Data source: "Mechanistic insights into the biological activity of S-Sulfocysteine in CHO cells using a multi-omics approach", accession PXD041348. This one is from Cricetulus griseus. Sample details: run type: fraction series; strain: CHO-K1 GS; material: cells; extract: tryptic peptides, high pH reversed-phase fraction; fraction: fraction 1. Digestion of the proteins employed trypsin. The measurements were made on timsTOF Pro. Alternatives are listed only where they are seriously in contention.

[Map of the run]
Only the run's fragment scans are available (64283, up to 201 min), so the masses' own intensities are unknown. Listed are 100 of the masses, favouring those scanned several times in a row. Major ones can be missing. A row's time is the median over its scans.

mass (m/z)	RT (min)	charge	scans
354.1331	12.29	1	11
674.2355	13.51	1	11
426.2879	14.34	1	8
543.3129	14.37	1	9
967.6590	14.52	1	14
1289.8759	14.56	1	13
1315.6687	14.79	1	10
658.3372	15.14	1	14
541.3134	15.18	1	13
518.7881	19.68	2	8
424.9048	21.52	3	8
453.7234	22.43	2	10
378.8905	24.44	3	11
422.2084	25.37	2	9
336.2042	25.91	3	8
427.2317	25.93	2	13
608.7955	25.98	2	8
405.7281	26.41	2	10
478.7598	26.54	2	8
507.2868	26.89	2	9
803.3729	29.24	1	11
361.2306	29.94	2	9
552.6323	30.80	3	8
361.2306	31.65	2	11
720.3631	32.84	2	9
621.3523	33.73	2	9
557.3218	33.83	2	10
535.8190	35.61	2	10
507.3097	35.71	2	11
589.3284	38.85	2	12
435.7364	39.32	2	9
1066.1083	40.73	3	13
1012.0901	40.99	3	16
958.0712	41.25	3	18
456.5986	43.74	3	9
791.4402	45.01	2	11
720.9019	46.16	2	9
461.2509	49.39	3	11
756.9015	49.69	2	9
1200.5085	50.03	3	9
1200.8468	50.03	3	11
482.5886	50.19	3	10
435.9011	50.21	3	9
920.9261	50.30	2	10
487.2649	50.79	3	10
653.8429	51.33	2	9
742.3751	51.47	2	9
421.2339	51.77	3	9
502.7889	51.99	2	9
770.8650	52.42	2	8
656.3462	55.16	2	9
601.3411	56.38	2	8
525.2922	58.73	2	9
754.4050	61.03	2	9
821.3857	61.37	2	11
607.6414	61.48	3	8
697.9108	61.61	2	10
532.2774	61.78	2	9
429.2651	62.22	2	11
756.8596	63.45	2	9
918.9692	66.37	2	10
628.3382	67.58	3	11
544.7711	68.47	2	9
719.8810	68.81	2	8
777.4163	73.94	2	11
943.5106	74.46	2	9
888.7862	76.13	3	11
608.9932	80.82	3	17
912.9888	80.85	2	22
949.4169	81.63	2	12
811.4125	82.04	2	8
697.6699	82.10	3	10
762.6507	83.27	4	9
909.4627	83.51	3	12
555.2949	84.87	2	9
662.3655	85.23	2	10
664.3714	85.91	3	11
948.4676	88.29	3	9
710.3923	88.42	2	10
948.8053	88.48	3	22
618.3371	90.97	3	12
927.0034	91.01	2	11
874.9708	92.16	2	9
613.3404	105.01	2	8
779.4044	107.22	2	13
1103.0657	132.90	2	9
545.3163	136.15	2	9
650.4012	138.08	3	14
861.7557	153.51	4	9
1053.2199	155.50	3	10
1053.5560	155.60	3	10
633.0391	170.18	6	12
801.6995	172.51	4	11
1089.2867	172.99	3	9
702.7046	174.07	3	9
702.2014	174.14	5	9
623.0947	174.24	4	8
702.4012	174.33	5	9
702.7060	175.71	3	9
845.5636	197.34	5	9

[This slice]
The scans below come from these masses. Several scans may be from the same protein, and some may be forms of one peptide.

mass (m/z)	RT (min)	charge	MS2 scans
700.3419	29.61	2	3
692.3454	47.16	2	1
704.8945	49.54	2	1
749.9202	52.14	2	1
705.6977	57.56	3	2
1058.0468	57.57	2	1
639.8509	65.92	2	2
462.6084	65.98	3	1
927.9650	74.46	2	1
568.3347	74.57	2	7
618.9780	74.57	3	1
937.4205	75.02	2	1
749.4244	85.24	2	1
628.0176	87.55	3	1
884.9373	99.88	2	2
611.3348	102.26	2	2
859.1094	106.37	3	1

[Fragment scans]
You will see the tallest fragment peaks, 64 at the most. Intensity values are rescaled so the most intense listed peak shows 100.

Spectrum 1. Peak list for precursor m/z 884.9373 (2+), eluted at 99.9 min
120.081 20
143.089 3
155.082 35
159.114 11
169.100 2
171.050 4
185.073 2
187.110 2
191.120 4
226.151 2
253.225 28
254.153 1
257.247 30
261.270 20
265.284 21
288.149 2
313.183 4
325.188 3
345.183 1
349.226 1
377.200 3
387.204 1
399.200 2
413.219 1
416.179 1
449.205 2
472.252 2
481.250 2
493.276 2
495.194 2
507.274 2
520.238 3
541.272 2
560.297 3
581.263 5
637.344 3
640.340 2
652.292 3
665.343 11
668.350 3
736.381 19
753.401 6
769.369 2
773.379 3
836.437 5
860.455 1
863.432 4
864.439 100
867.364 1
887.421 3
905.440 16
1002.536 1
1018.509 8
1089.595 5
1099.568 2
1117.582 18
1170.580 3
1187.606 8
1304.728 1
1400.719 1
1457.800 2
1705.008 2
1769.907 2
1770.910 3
Ranked matches:
#1 (+304.21)-DSSAAQPGVAFSVDN: 99%
Source protein: Leucine-rich repeat protein SHOC-2 (Shoc2, G3I6S5)
Labelled peaks: 581.26 y_5+, 652.29 y_6+, 905.44 y_9+, 507.27 b_2+, 665.34 b_4+, 736.38 b_5+, 864.44 b_6+, 1018.51 b_8+, 1117.58 b_9+, 416.18 y_4-H2O+, 887.42 y_9-H2O+, 1099.57 b_9-H2O+, 637.34 a_4+, 155.08 PG internal, 159.11 SV-CO internal, 187.11 SV internal, 325.19 PGVA internal, 449.21 FSVD internal, 120.08 imm F

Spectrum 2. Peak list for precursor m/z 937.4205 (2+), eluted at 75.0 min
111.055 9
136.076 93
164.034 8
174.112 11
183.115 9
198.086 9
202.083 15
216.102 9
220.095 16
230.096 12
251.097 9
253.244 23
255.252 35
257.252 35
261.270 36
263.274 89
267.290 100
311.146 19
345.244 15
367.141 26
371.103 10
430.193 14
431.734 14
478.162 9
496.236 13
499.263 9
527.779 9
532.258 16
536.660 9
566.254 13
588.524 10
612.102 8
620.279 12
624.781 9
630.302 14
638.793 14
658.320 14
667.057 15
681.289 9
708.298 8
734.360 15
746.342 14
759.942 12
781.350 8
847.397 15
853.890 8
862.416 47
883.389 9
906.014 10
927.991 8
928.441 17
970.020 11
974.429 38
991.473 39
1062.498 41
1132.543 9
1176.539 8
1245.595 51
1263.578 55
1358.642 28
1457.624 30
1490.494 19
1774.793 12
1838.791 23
Ranked matches:
#1 (+304.21)-EDANQEANSLDYSN: 99%
Source protein: Small ribosomal subunit protein eS4 (I79_016857, G3I0H2)
Labelled peaks: 220.10 y_2+, 883.39 y_8+, 734.36 b_4+, 862.42 b_5+, 991.47 b_6+, 1062.50 b_7+, 1176.54 b_8+, 1263.58 b_9+, 202.08 y_2-H2O+, 974.43 b_6-NH3+, 1358.64 b_10-H2O+, 430.19 NSLD internal, 136.08 imm Y

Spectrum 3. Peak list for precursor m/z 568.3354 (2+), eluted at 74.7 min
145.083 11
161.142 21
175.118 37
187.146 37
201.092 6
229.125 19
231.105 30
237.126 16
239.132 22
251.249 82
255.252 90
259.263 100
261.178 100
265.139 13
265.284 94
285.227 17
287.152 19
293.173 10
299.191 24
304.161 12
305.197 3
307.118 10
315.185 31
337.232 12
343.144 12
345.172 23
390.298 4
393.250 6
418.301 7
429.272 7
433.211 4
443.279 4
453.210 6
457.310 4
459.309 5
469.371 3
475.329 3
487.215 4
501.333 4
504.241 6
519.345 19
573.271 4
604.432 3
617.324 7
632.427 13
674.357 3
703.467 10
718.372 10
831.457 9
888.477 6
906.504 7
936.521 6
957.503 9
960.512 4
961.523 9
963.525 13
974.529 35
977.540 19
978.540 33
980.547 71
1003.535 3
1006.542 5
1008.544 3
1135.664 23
Ranked matches:
#1 (+304.21)-LTIAEER: 90%
Source protein: Small ribosomal subunit protein eS4 (I79_016857, G3I0H2)
Labelled peaks: 175.12 y_1+, 304.16 y_2+, 504.24 y_4+, 617.32 y_5+, 718.37 y_6+, 418.30 b_1+, 519.35 b_2+, 632.43 b_3+, 703.47 b_4+, 487.22 y_4-NH3+, 501.33 b_2-H2O+, 604.43 a_3+, 1135.66 precursor+

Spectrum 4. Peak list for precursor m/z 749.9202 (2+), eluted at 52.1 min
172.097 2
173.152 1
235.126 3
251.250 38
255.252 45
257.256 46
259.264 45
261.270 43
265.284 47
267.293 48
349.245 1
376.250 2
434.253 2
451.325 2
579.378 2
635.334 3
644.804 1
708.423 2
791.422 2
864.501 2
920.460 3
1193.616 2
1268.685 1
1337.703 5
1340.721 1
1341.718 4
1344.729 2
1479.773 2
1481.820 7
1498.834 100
Ranked matches:
#1 (+304.21)-ASGDGVEQK(+304.21): 90%
Source protein: Small integral membrane protein 26 (Smim26, G3GVW0)
Labelled peaks: 451.33 y_1+, 579.38 y_2+, 708.42 y_3+, 864.50 y_5+, 376.25 b_1+, 635.33 b_4+, 791.42 b_6+, 920.46 b_7+, 1498.83 precursor+

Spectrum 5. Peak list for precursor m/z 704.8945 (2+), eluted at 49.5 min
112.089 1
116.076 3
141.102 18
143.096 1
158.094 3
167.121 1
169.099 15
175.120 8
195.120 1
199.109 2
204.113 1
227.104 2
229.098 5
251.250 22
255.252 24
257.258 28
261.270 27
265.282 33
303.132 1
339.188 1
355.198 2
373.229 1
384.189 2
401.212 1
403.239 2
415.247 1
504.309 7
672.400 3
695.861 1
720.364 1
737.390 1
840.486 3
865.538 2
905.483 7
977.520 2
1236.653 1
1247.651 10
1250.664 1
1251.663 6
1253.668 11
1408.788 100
Ranked matches:
#1 (+304.21)-GAAPAPAPAPER: 90%
Source protein: Matrix-remodelling associated 7 (A0A8C2MDD2)
Labelled peaks: 175.12 y_1+, 401.21 y_3+, 737.39 y_7+, 905.48 y_9+, 504.31 b_3+, 672.40 b_5+, 840.49 b_7+, 158.09 y_1-NH3+, 384.19 y_3-NH3+, 720.36 y_7-NH3+, 1408.79 precursor+

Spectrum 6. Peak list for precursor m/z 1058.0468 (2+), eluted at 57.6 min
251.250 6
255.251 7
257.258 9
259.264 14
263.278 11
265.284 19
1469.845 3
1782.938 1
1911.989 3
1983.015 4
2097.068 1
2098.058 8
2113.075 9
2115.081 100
Ranked matches:
#1 (+304.21)-GGSTSVK(+304.21)EDANQEAN: 60%
Source protein: Small ribosomal subunit protein eS4 (I79_016857, G3I0H2), if the peptide is right
Labelled peaks: 1782.94 b_12+, 1911.99 b_13+, 1983.02 b_14+, 2115.08 precursor+

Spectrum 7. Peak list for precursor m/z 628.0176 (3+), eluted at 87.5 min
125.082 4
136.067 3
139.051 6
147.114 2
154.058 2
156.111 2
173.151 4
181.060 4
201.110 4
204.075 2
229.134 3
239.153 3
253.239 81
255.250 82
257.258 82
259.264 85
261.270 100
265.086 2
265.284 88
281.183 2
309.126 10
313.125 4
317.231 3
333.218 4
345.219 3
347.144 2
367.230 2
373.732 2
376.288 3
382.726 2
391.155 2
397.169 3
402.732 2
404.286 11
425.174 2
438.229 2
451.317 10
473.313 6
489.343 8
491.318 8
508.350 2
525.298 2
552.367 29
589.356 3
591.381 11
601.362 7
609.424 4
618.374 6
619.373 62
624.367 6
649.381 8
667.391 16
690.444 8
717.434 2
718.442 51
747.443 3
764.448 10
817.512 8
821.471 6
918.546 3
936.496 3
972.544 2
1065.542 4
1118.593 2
Ranked matches:
#1 (+304.21)-VSQVVEDGPDTK(+304.21): 99%
Source protein: SUMO-activating enzyme subunit 1 (A0A8C2MAB7)
Labelled peaks: 451.32 y_1+, 552.37 y_2+, 667.39 y_3+, 764.45 y_4+, 382.73 y_4++, 821.47 y_5+, 936.50 y_6+, 1065.54 y_7+, 404.29 b_1+, 491.32 b_2+, 619.37 b_3+, 718.44 b_4+, 817.51 b_5+, 1118.59 b_8+, 649.38 y_3-H2O+, 402.73 y_5-NH3++, 473.31 b_2-H2O+, 601.36 b_3-H2O+, 376.29 a_1+, 591.38 a_3+, 690.44 a_4+

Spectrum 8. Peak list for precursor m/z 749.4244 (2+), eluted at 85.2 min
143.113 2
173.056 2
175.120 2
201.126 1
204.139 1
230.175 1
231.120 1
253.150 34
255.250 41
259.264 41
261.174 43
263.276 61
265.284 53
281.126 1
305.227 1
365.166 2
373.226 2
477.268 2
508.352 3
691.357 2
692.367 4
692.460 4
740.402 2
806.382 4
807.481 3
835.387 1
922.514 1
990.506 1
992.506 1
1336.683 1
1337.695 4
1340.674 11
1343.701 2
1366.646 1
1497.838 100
Ranked matches:
#1 (+304.21)-GDVDDALGK(+304.21): 90%
Source protein: alpha-1,2-Mannosidase (Edem3, A0A8C2LLA7)
Labelled peaks: 692.46 y_4+, 807.48 y_5+, 922.51 y_6+, 691.36 b_4+, 806.38 b_5+, 990.51 b_7+, 1497.84 precursor+

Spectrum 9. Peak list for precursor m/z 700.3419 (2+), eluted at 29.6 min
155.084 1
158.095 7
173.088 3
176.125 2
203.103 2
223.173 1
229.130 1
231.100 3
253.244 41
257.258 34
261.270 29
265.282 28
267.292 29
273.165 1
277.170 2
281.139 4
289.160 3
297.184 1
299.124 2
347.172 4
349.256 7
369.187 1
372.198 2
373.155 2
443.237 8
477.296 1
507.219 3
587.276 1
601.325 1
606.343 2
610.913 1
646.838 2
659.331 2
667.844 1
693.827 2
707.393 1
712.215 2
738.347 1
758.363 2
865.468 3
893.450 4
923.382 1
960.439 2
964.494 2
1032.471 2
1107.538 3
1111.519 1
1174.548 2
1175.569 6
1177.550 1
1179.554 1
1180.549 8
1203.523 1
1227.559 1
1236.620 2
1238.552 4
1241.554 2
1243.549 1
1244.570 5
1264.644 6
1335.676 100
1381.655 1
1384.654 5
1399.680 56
Ranked matches:
#1 (+304.21)-ATETADAM(+15.99)NR: 70%
Source protein: Myosin-9 (Myh9, A0A3L7I2J9), if the peptide is right
Labelled peaks: 289.16 y_2+, 923.38 y_8+, 477.30 b_2+, 606.34 b_3+, 707.39 b_4+, 893.45 b_6+, 964.49 b_7+, 1111.52 b_8+, 372.20 y_3-CH4SO+, 443.24 y_4-CH4SO+, 960.44 y_9-CH4SO+, 1399.68 precursor+

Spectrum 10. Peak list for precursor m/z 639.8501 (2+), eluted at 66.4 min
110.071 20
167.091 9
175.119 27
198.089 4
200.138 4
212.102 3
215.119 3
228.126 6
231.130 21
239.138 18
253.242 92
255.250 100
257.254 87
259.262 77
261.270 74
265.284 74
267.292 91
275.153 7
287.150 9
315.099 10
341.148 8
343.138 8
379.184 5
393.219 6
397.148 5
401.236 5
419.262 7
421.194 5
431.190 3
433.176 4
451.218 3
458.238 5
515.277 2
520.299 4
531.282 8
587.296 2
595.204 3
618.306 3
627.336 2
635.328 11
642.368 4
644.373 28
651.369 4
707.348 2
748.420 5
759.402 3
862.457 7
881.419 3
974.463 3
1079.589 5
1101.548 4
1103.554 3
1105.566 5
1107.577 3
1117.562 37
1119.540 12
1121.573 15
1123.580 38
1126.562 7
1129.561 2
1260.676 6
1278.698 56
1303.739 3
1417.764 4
Ranked matches:
#1 (+304.21)-NTDLNLER: 85%
Source protein: Myosin-9 (Myh9, A0A3L7I2J9)
Labelled peaks: 175.12 y_1+, 531.28 y_4+, 644.37 y_5+, 759.40 y_6+, 419.26 b_1+, 520.30 b_2+, 635.33 b_3+, 748.42 b_4+, 862.46 b_5+, 627.34 y_5-NH3+, 618.31 b_3-NH3+, 1278.70 precursor+

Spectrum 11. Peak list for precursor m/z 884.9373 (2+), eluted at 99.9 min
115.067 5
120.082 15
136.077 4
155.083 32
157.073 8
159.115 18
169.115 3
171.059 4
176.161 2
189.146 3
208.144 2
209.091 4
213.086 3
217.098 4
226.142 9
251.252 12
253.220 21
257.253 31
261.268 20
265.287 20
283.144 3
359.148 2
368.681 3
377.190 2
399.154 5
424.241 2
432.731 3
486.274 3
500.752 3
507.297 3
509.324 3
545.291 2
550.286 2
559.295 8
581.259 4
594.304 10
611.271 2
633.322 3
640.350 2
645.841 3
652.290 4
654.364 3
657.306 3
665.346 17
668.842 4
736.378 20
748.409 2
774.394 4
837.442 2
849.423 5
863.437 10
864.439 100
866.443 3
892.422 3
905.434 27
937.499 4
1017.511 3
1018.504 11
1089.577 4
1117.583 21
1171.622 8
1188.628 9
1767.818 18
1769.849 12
The same precursor as scan 1 and at about the same time. Shared peaks include that scan's b_4+, b_5+, b_6+, b_8+, b_9+, y_5+, y_6+ and y_9+.
Ranked matches:
#1 (+304.21)-DSSAAQPGVAFSVDN: 99%
Source protein: Leucine-rich repeat protein SHOC-2 (Shoc2, G3I6S5)
Labelled peaks: 581.26 y_5+, 652.29 y_6+, 905.43 y_9+, 594.30 b_3+, 665.35 b_4+, 736.38 b_5+, 864.44 b_6+, 1018.50 b_8+, 1117.58 b_9+, 1188.63 b_10+, 155.08 PG internal, 120.08 imm F

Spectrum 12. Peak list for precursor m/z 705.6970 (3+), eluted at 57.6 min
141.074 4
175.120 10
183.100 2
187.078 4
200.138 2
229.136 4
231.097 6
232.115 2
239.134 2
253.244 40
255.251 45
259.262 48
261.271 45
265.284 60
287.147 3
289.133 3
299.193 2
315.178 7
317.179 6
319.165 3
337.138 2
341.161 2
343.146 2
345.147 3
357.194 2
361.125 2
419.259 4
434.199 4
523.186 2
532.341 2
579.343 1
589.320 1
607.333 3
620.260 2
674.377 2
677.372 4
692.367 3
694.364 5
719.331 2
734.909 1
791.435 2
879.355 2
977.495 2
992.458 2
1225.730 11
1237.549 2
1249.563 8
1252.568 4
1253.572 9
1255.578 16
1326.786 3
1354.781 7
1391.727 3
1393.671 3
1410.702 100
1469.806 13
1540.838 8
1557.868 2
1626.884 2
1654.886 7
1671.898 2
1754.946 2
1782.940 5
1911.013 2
Ranked matches:
#1 (+304.21)-GGSTSVK(+304.21)EDANQEAN: 85%
Source protein: Small ribosomal subunit protein eS4 (I79_016857, G3I0H2)
Labelled peaks: 419.26 b_2+, 607.33 b_4+, 694.36 b_5+, 1225.73 b_7+, 1354.78 b_8+, 1469.81 b_9+, 1540.84 b_10+, 1654.89 b_11+, 1782.94 b_12+, 589.32 b_4-H2O+, 579.34 a_4+, 1326.79 a_8+, 1626.88 a_11+, 1754.95 a_12+

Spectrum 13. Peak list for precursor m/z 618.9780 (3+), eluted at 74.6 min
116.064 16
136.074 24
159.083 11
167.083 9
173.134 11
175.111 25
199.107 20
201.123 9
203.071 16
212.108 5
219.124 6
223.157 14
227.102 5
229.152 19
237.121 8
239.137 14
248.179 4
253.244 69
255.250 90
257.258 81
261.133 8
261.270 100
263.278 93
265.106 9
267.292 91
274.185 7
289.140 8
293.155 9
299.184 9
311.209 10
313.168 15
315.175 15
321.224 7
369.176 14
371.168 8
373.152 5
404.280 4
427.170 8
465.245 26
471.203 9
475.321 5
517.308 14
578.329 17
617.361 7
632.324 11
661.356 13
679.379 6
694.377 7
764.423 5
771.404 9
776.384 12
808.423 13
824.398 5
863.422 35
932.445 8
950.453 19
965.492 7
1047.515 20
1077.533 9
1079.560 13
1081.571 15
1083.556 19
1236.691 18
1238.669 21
Ranked matches:
#1 (+304.21)-C(+57.02)LTEPSSGSDAASIR: 99%
Source protein: Very long-chain specific acyl-CoA dehydrogenase, mitochondrial (Acadvl, G3GYA2)
Labelled peaks: 517.31 y_5+, 632.32 y_6+, 776.38 y_8+, 863.42 y_9+, 950.45 y_10+, 1047.52 y_11+, 465.25 b_1+, 578.33 b_2+, 679.38 b_3+, 808.42 b_4+, 932.45 y_10-H2O+, 661.36 b_3-H2O+

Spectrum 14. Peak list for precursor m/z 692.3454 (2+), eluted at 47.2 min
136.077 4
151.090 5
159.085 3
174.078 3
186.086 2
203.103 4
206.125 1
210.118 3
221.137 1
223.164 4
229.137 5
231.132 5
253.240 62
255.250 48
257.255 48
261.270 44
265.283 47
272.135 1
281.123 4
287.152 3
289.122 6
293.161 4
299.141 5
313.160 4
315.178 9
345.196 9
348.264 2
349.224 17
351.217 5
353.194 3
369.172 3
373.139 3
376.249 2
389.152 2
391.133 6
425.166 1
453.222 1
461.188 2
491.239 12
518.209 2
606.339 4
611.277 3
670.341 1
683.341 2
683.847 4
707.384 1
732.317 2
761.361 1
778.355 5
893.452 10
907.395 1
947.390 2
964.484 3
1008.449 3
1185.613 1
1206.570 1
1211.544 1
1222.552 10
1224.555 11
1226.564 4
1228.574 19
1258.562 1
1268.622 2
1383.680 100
Ranked matches:
#1 (+304.21)-ATETADAMNR: 80%
Source protein: Myosin-9 (Myh9, A0A3L7I2J9), if the peptide is right
Labelled peaks: 491.24 y_4+, 778.36 y_7+, 907.40 y_8+, 1008.45 y_9+, 376.25 b_1+, 606.34 b_3+, 707.38 b_4+, 893.45 b_6+, 964.48 b_7+, 272.14 y_2-NH3+, 683.34 precursor-H2O++, 1383.68 precursor+

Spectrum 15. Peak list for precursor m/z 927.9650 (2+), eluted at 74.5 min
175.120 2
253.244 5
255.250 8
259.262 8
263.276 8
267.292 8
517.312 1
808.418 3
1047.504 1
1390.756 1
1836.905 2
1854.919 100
The same neutral mass as scan 13, in a different charge state and at about the same time. Recurring here: scan 13's b_4+, y_5+ and y_11+.
Ranked matches:
#1 (+304.21)-C(+57.02)LTEPSSGSDAASIR: 60%
Source protein: Very long-chain specific acyl-CoA dehydrogenase, mitochondrial (Acadvl, G3GYA2), if the peptide is right
Labelled peaks: 175.12 y_1+, 517.31 y_5+, 1047.50 y_11+, 808.42 b_4+, 1854.92 precursor+

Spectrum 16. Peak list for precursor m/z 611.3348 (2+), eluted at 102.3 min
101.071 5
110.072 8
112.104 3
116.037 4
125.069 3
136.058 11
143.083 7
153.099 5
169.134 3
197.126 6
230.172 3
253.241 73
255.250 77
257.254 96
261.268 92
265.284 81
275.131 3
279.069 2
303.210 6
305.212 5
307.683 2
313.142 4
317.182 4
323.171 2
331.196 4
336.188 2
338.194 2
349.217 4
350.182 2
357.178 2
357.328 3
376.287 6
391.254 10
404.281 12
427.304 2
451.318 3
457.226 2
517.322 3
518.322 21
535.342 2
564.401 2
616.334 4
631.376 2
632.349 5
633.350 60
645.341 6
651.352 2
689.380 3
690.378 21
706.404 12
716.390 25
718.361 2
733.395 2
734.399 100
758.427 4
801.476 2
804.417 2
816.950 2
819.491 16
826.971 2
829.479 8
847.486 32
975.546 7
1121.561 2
Ranked matches:
#1 (+304.21)-VNDTIQID: 95%
Source protein: Small ribosomal subunit protein eS4 (I79_016857, G3I0H2)
Labelled peaks: 404.28 b_1+, 518.32 b_2+, 633.35 b_3+, 734.40 b_4+, 847.49 b_5+, 975.55 b_6+, 357.18 y_3-H2O+, 616.33 b_3-NH3+, 716.39 b_4-H2O+, 829.48 b_5-H2O+, 376.29 a_1+, 706.40 a_4+, 819.49 a_5+, 101.07 imm Q, 305.21 cleaved tag

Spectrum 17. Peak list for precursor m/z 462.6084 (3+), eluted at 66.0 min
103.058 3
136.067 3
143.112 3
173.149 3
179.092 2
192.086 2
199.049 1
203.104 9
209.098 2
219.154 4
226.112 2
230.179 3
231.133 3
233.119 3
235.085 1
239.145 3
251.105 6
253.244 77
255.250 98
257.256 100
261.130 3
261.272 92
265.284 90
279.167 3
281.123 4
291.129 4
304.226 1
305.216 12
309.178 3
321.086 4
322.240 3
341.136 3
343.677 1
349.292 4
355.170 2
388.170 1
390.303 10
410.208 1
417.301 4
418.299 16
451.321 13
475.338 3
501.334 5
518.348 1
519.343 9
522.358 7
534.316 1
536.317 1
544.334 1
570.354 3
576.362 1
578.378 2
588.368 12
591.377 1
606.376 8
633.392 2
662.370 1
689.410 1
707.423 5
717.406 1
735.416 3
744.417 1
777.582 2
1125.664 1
Ranked matches:
#1 (+304.21)-ITSEEAK(+304.21): 90%
Source protein: Small ribosomal subunit protein eS4 (I79_016857, G3I0H2)
Labelled peaks: 451.32 y_1+, 522.36 y_2+, 418.30 b_1+, 519.34 b_2+, 606.38 b_3+, 735.42 b_4+, 633.39 y_3-H2O+, 501.33 b_2-H2O+, 588.37 b_3-H2O+, 717.41 b_4-H2O+, 390.30 a_1+, 578.38 a_3+, 707.42 a_4+, 305.22 cleaved tag

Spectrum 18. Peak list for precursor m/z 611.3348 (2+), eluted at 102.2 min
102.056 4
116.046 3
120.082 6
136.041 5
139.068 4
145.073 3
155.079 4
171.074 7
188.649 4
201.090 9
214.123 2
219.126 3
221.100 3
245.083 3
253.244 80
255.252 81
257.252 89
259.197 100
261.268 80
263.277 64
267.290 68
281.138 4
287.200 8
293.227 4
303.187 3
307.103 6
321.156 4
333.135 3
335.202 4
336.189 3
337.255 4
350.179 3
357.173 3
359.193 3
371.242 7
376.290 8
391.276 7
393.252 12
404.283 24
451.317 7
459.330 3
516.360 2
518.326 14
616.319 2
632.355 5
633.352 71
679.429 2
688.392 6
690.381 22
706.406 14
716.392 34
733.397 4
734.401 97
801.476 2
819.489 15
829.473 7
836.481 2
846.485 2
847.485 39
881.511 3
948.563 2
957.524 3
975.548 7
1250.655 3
The same precursor as scan 16 and at about the same time. Recurring here: that scan's b_1+, b_2+, b_3+, b_4+, b_5+ and b_6+.
Ranked matches:
#1 (+304.21)-VNDTIQID: 98%
Source protein: Small ribosomal subunit protein eS4 (I79_016857, G3I0H2)
Labelled peaks: 404.28 b_1+, 518.33 b_2+, 633.35 b_3+, 734.40 b_4+, 847.49 b_5+, 975.55 b_6+, 357.17 y_3-H2O+, 716.39 b_4-H2O+, 829.47 b_5-H2O+, 957.52 b_6-H2O+, 376.29 a_1+, 706.41 a_4+, 819.49 a_5+

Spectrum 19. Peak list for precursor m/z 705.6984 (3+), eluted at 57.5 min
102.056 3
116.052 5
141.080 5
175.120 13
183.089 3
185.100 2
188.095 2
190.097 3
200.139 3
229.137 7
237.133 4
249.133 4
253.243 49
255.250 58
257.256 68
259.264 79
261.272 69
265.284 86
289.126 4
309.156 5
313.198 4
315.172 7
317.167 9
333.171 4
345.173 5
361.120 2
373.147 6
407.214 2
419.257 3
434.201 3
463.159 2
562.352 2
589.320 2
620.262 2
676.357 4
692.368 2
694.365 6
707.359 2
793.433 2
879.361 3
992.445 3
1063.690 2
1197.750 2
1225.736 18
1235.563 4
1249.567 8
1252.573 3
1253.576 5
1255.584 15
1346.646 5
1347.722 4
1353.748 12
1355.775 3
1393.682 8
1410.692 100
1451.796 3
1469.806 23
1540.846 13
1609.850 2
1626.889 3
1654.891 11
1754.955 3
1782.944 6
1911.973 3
The same precursor as scan 12 and at about the same time. The peaks in common include scan 12's b_2+, b_5+, b_7+, b_9+, b_10+, b_11+ and b_12+.
Ranked matches:
#1 (+304.21)-GGSTSVK(+304.21)EDANQEAN: 90%
Source protein: Small ribosomal subunit protein eS4 (I79_016857, G3I0H2)
Labelled peaks: 419.26 b_2+, 694.37 b_5+, 793.43 b_6+, 1225.74 b_7+, 1469.81 b_9+, 1540.85 b_10+, 1654.89 b_11+, 1782.94 b_12+, 1911.97 b_13+, 589.32 b_4-H2O+, 676.36 b_5-H2O+, 1451.80 b_9-H2O+, 1197.75 a_7+, 1626.89 a_11+, 1754.96 a_12+, 102.06 imm E

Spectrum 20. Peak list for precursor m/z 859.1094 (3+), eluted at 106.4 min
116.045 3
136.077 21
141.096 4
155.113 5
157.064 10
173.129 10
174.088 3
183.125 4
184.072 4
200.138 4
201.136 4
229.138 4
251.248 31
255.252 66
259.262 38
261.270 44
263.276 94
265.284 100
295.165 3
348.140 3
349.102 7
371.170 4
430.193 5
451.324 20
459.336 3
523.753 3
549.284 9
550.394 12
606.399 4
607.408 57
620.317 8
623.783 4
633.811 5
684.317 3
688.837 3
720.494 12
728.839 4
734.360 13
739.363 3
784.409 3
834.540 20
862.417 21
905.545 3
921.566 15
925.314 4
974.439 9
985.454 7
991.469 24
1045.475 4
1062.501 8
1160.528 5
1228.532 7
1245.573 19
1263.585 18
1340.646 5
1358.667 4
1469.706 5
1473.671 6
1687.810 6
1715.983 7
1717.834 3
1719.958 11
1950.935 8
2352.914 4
Relative to scan 2, this peptide measures about 701.48 Da heavier. The peaks in common include that scan's b_4+, b_5+, b_6+, b_7+ and b_9+. Shifted by that mass: that scan's y_2+ to 921.57 (y_6+ here).
Ranked matches:
#1 (+304.21)-EDANQEANSLDYSNLGVK(+304.21): 99%
Source protein: Small ribosomal subunit protein eS4 (I79_016857, G3I0H2)
Labelled peaks: 451.32 y_1+, 550.39 y_2+, 607.41 y_3+, 720.49 y_4+, 834.54 y_5+, 921.57 y_6+, 549.28 b_2+, 620.32 b_3+, 734.36 b_4+, 862.42 b_5+, 991.47 b_6+, 1062.50 b_7+, 1263.59 b_9+, 784.41 y_12-NH3++, 974.44 b_6-NH3+, 1045.48 b_7-NH3+, 1245.57 b_9-H2O+, 1358.67 b_10-H2O+, 1473.67 b_11-H2O+, 1950.94 b_15-H2O+, 430.19 NSLD internal, 136.08 imm Y

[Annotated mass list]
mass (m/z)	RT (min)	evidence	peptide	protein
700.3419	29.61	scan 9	(+304.21)-ATETADAM(+15.99)NR (uncertain)	Myh9, if the peptide is right
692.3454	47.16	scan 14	(+304.21)-ATETADAMNR (uncertain)	Myh9, if the peptide is right
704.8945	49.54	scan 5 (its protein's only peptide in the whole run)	(+304.21)-GAAPAPAPAPER	Matrix-remodelling associated 7 (A0A8C2MDD2) (rests on one peptide)
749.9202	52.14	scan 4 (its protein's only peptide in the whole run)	(+304.21)-ASGDGVEQK(+304.21)	Smim26 (rests on one peptide)
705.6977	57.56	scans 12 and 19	(+304.21)-GGSTSVK(+304.21)EDANQEAN	Small ribosomal subunit protein eS4 (G3I0H2)
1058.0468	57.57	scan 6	(+304.21)-GGSTSVK(+304.21)EDANQEAN (uncertain)	Small ribosomal subunit protein eS4 (G3I0H2), if the peptide is right
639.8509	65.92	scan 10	(+304.21)-NTDLNLER	Myh9
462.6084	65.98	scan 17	(+304.21)-ITSEEAK(+304.21)	Small ribosomal subunit protein eS4 (G3I0H2)
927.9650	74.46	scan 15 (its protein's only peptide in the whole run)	(+304.21)-C(+57.02)LTEPSSGSDAASIR (uncertain)	Acadvl, if the peptide is right (rests on one peptide)
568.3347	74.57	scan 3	(+304.21)-LTIAEER	Small ribosomal subunit protein eS4 (G3I0H2)
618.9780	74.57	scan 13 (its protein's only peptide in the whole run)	(+304.21)-C(+57.02)LTEPSSGSDAASIR	Acadvl (rests on one peptide)
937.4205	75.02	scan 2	(+304.21)-EDANQEANSLDYSN	Small ribosomal subunit protein eS4 (G3I0H2)
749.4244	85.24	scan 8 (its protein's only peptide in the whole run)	(+304.21)-GDVDDALGK(+304.21)	Edem3 (rests on one peptide)
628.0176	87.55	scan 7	(+304.21)-VSQVVEDGPDTK(+304.21)	SUMO-activating enzyme subunit 1 (A0A8C2MAB7)
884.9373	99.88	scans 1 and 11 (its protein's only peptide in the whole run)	(+304.21)-DSSAAQPGVAFSVDN	Shoc2 (rests on one peptide)
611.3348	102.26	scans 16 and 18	(+304.21)-VNDTIQID	Small ribosomal subunit protein eS4 (G3I0H2)
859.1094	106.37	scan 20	(+304.21)-EDANQEANSLDYSNLGVK(+304.21)	Small ribosomal subunit protein eS4 (G3I0H2)

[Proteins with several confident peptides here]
- Scans 2, 3, 12, 16, 17, 18, 19 and 20: 6 peptides of Small ribosomal subunit protein eS4 (I79_016857, G3I0H2). These scans cover residues 71-95, 186-192, 228-235 and 318-324 of its 335 residues. Scan 6 may belong here too.